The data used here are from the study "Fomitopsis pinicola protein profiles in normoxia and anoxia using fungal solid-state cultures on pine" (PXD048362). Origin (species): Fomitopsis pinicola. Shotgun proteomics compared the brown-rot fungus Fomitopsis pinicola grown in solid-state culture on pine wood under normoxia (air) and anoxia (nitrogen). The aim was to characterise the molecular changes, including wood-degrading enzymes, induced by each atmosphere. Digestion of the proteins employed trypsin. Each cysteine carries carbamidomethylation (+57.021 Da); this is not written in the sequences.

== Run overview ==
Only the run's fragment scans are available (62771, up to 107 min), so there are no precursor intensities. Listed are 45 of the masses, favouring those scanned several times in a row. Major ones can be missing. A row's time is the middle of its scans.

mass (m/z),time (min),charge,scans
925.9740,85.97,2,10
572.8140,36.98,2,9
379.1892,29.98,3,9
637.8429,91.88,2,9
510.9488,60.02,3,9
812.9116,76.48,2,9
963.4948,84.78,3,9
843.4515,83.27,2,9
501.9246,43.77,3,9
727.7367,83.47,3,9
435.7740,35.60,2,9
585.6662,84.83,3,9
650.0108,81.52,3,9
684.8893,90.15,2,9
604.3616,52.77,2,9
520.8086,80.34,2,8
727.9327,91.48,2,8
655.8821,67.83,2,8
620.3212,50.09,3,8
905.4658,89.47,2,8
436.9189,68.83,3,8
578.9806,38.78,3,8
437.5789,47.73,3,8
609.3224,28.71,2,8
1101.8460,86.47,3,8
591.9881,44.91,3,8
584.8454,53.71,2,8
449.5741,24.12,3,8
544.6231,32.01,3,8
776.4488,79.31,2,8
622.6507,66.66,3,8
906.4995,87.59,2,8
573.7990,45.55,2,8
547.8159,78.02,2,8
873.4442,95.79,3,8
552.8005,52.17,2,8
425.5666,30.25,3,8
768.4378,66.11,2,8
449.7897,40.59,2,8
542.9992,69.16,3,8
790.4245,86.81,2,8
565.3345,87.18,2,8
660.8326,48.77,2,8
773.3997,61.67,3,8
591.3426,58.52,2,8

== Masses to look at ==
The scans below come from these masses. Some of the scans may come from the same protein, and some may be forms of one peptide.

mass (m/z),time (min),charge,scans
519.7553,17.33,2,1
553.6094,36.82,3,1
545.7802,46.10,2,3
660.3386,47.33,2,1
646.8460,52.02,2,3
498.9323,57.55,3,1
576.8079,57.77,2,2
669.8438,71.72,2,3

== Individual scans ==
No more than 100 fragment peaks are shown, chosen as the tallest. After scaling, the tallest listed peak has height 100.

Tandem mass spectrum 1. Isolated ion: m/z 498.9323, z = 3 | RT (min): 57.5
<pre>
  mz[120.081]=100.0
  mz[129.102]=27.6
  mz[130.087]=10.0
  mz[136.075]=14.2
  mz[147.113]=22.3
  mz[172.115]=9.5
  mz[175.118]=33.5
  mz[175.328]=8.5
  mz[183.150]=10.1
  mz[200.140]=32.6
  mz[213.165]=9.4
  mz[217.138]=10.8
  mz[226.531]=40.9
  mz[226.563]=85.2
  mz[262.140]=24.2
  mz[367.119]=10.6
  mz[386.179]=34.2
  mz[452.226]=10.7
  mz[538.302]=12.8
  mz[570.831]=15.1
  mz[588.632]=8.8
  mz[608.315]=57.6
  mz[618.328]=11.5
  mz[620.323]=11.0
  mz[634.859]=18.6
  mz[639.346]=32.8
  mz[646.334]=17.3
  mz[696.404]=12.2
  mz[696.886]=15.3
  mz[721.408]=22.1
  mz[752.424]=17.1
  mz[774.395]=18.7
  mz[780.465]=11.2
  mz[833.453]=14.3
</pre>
Peptide: RGGDLFQLGVNYR, confident, 99%
Protein: FAD-binding domain-containing protein (FOMPIDRAFT_142547, S8FBC7, Fomitopsis schrenkii)
Assigned peaks:
mz,ion
120.081,immonium F
608.315,y5
386.179,b4
175.118,y1
721.408,y6
774.395,b7
646.334,b6
136.075,immonium Y
452.226,y3

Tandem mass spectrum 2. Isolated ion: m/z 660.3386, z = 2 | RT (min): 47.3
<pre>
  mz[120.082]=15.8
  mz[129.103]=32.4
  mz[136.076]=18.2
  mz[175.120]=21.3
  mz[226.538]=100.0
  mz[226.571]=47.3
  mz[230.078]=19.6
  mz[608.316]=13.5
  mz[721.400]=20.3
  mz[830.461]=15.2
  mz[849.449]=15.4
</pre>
Peptide: GGDLQQLGVNYR, fairly confident, 90%
Protein: a variant or close relative of FAD-binding domain-containing protein (FOMPIDRAFT_142547, S8FBC7, Fomitopsis schrenkii)
Assigned peaks:
mz,ion
175.120,y1
721.400,y6
230.078,b3
136.076,immonium Y
849.449,y7
608.316,y5

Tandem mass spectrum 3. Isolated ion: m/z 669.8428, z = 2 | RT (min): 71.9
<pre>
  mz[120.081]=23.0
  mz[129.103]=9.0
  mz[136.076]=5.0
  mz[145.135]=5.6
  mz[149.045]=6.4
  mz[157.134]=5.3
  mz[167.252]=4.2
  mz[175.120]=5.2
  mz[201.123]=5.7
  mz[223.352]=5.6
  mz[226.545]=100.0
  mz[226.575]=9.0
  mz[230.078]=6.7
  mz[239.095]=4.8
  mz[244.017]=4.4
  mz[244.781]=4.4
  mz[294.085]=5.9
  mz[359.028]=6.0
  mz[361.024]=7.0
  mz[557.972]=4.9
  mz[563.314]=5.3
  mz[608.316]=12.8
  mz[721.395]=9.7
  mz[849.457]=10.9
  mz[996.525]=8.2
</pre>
Against scan 1, this peptide measures about 156.10 Da lighter. Recurring here: that scan's y1, y5 and y6. Moved by the same mass: that scan's b4 to 230.078 (b3 here).
Peptide: GGDLFQLGVNYR, confident, 99%
Protein: FAD-binding domain-containing protein (FOMPIDRAFT_142547, S8FBC7, Fomitopsis schrenkii)
Assigned peaks:
mz,ion
120.081,immonium F
608.316,y5
849.457,y7
721.395,y6
996.525,y8
230.078,b3
175.120,y1
136.076,immonium Y

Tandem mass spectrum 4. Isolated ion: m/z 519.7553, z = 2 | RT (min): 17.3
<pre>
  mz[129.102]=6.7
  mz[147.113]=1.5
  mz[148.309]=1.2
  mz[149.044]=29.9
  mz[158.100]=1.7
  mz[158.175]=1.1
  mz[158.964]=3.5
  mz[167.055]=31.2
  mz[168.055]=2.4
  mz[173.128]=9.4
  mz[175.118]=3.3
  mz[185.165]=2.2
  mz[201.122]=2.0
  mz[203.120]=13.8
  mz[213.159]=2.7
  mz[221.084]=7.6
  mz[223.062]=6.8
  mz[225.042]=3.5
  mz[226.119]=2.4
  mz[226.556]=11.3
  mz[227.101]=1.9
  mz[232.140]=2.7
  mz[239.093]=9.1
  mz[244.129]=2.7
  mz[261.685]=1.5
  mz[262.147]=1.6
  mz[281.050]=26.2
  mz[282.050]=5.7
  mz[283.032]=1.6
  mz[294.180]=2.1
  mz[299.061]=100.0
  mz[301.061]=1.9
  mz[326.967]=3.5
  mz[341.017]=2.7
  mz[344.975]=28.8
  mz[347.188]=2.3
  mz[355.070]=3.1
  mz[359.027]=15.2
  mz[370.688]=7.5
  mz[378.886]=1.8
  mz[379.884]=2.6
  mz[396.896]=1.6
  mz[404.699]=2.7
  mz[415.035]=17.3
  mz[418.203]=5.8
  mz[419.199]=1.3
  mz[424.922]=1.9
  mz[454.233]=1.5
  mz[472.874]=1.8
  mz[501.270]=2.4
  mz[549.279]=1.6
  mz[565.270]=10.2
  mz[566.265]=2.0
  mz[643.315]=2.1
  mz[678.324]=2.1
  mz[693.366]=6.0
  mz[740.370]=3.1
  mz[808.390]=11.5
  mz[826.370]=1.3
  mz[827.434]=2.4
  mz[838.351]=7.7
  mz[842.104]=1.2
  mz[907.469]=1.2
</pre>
Peptide: MVDKFGEGR, fairly confident, 90%
Protein: FAD-binding domain-containing protein (FOMPIDRAFT_142547, S8FBC7, Fomitopsis schrenkii)
Assigned peaks:
mz,ion
203.120,a2
808.390,y7
565.270,y5
693.366,y6
418.203,y4
175.118,y1
232.140,y2
404.699,y7^2
347.188,y6^2
678.324,b6
454.233,y8^2
907.469,y8

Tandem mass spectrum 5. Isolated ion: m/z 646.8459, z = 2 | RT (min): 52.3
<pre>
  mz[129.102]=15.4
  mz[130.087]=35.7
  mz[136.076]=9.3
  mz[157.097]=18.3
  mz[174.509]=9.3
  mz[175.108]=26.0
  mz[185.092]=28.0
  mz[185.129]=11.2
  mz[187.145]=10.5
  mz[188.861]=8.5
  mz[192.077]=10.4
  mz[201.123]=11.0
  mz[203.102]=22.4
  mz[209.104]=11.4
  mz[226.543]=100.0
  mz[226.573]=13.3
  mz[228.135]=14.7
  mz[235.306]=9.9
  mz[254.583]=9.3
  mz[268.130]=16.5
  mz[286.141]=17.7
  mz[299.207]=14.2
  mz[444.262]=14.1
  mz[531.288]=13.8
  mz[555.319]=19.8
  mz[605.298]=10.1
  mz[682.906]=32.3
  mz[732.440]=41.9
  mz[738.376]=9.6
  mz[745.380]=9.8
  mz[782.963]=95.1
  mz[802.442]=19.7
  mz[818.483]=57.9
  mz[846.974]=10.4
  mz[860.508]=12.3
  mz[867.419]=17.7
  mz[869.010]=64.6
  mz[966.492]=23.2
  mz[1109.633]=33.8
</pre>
Peptide: LGGVVEYGTELR, fairly confident, 90%
Protein: FAD-binding domain-containing protein (FOMPIDRAFT_142547, S8FBC7, Fomitopsis schrenkii)
Assigned peaks:
mz,ion
966.492,y8
555.319,b6
867.419,y7
228.135,b3
738.376,y6
136.076,immonium Y

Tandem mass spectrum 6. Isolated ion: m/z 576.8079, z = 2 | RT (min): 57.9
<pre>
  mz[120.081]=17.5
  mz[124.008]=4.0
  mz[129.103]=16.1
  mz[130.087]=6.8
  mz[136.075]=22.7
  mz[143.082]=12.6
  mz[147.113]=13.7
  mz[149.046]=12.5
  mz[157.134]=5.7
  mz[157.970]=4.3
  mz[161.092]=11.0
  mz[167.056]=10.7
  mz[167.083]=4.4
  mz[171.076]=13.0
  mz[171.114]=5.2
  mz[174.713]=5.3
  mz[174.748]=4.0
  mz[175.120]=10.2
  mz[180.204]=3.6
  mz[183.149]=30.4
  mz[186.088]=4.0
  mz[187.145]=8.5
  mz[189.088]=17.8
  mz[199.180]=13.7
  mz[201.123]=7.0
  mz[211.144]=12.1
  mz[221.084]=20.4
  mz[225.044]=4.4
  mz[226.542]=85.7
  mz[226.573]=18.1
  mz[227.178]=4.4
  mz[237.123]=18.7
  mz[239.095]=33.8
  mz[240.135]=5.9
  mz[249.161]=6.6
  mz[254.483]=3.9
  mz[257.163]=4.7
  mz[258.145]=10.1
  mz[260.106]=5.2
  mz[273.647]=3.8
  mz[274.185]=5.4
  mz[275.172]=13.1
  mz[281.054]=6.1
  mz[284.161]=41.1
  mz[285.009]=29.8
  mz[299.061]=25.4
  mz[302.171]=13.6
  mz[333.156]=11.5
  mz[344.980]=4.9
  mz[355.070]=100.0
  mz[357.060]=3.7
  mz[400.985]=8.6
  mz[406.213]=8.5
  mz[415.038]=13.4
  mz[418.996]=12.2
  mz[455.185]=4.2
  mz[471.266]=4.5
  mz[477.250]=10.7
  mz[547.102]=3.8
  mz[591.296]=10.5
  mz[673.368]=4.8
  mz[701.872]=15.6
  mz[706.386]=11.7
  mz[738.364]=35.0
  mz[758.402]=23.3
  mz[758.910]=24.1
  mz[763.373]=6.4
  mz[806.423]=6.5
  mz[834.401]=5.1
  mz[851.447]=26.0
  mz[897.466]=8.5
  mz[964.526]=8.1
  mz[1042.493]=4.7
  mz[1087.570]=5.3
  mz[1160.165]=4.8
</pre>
Peptide: STLLFNAMQK, confident, 99%
Protein: FAD-binding domain-containing protein (FOMPIDRAFT_142547, S8FBC7, Fomitopsis schrenkii)
Assigned peaks:
mz,ion
284.161,b3-H2O
738.364,y6
851.447,y7
189.088,b2
120.081,immonium F
129.103,y1-H2O
147.113,y1
302.171,b3
275.172,y2
171.076,b2-H2O
333.156,internal-FNA
161.092,a2
477.250,y4
591.296,y5
258.145,y2-NH3
406.213,y3
964.526,y8
130.087,y1-NH3
257.163,y2-H2O

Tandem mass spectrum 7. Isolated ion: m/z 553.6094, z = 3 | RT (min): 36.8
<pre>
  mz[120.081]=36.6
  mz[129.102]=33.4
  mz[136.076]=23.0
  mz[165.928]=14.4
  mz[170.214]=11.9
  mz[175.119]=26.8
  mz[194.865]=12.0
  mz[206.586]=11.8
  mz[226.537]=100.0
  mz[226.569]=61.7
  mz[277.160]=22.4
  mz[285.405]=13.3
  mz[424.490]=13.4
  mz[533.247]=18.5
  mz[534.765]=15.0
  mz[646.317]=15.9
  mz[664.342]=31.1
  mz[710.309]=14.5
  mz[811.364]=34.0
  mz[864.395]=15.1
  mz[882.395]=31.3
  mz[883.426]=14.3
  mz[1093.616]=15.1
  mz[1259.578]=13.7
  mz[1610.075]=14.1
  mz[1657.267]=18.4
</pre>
Peptide: HAASPSLLATYNEER, fairly confident, 90%
Protein: FAD-binding domain-containing protein (FOMPIDRAFT_142547, S8FBC7, Fomitopsis schrenkii)
Assigned peaks:
mz,ion
811.364,y6
882.395,y7
664.342,b7
175.119,y1
136.076,immonium Y
533.247,b6-H2O
710.309,y5

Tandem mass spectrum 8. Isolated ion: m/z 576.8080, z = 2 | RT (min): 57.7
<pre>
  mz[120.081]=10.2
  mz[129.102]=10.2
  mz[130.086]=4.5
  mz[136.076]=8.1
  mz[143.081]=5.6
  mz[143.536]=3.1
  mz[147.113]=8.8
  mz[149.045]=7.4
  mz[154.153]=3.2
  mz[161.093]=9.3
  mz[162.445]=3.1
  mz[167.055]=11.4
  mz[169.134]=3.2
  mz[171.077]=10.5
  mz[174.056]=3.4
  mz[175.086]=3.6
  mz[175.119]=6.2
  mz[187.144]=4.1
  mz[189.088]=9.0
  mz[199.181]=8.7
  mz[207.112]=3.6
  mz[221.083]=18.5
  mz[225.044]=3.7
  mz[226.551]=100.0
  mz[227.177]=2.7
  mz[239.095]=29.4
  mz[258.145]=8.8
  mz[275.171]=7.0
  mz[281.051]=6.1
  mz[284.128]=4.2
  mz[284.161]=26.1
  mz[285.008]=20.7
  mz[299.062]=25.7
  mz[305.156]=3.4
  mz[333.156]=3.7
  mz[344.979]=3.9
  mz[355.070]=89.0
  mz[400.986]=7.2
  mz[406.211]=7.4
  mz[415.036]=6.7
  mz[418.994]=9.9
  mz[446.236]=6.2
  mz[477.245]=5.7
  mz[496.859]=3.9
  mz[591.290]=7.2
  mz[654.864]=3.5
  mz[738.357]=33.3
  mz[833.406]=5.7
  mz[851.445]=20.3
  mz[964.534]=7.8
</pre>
Same precursor as scan 6 and at about the same time. Shared peaks include scan 6's y1, y2, y3, y4, y5, y6, y7 and y8.
Peptide: STLLFNAMQK, confident, 99%
Protein: FAD-binding domain-containing protein (FOMPIDRAFT_142547, S8FBC7, Fomitopsis schrenkii)
Assigned peaks:
mz,ion
738.357,y6
284.161,b3-H2O
851.445,y7
171.077,b2-H2O
129.102,y1-H2O
120.081,immonium F
161.093,a2
189.088,b2
147.113,y1
258.145,y2-NH3
964.534,y8
406.211,y3
591.290,y5
275.171,y2
446.236,internal-LFNA
477.245,y4
130.086,y1-NH3
333.156,internal-FNA

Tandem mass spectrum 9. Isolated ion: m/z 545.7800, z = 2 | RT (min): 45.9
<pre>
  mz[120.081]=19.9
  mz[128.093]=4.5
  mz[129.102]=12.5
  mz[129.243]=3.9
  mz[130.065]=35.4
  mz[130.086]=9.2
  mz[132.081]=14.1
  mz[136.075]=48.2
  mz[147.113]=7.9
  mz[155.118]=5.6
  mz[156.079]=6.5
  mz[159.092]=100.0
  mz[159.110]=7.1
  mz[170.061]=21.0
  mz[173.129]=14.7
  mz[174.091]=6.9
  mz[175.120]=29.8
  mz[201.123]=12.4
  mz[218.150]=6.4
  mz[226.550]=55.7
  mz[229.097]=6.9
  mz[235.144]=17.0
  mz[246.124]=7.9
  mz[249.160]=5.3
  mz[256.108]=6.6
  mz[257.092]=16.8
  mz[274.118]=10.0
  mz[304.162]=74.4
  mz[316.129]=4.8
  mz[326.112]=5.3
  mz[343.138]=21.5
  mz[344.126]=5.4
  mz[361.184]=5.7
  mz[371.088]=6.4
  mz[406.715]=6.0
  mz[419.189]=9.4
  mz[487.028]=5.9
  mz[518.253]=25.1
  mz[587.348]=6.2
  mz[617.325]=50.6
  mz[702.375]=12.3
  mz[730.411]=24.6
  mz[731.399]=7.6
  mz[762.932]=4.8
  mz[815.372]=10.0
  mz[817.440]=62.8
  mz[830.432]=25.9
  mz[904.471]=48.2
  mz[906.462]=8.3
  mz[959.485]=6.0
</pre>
Peptide: WSSIVVDER, confident, 99%
Protein: FAD-binding domain-containing protein (FOMPIDRAFT_142547, S8FBC7, Fomitopsis schrenkii)
Assigned peaks:
mz,ion
159.092,immonium W
304.162,y2
817.440,y7
617.325,y5
904.471,y8
175.120,y1
518.253,y4
730.411,y6
343.138,b3-H2O
173.129,internal-SI-CO
201.123,internal-SI
274.118,b2
419.189,y3
246.124,a2
256.108,b2-H2O

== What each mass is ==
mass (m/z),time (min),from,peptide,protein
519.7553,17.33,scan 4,MVDKFGEGR,FAD-binding domain-containing protein (S8FBC7)
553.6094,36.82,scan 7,HAASPSLLATYNEER,FAD-binding domain-containing protein (S8FBC7)
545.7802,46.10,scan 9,WSSIVVDER,FAD-binding domain-containing protein (S8FBC7)
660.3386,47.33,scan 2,GGDLQQLGVNYR,a variant or close relative of FAD-binding domain-containing protein (S8FBC7)
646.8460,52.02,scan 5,LGGVVEYGTELR,FAD-binding domain-containing protein (S8FBC7)
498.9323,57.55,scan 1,RGGDLFQLGVNYR,FAD-binding domain-containing protein (S8FBC7)
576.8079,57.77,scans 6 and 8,STLLFNAMQK,FAD-binding domain-containing protein (S8FBC7)
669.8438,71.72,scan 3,GGDLFQLGVNYR,FAD-binding domain-containing protein (S8FBC7)

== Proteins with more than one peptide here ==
- Scans 1, 2, 3, 4, 5, 6, 7, 8 and 9: 8 peptides of FAD-binding domain-containing protein (FOMPIDRAFT_142547, S8FBC7, Fomitopsis schrenkii) or of its close relatives.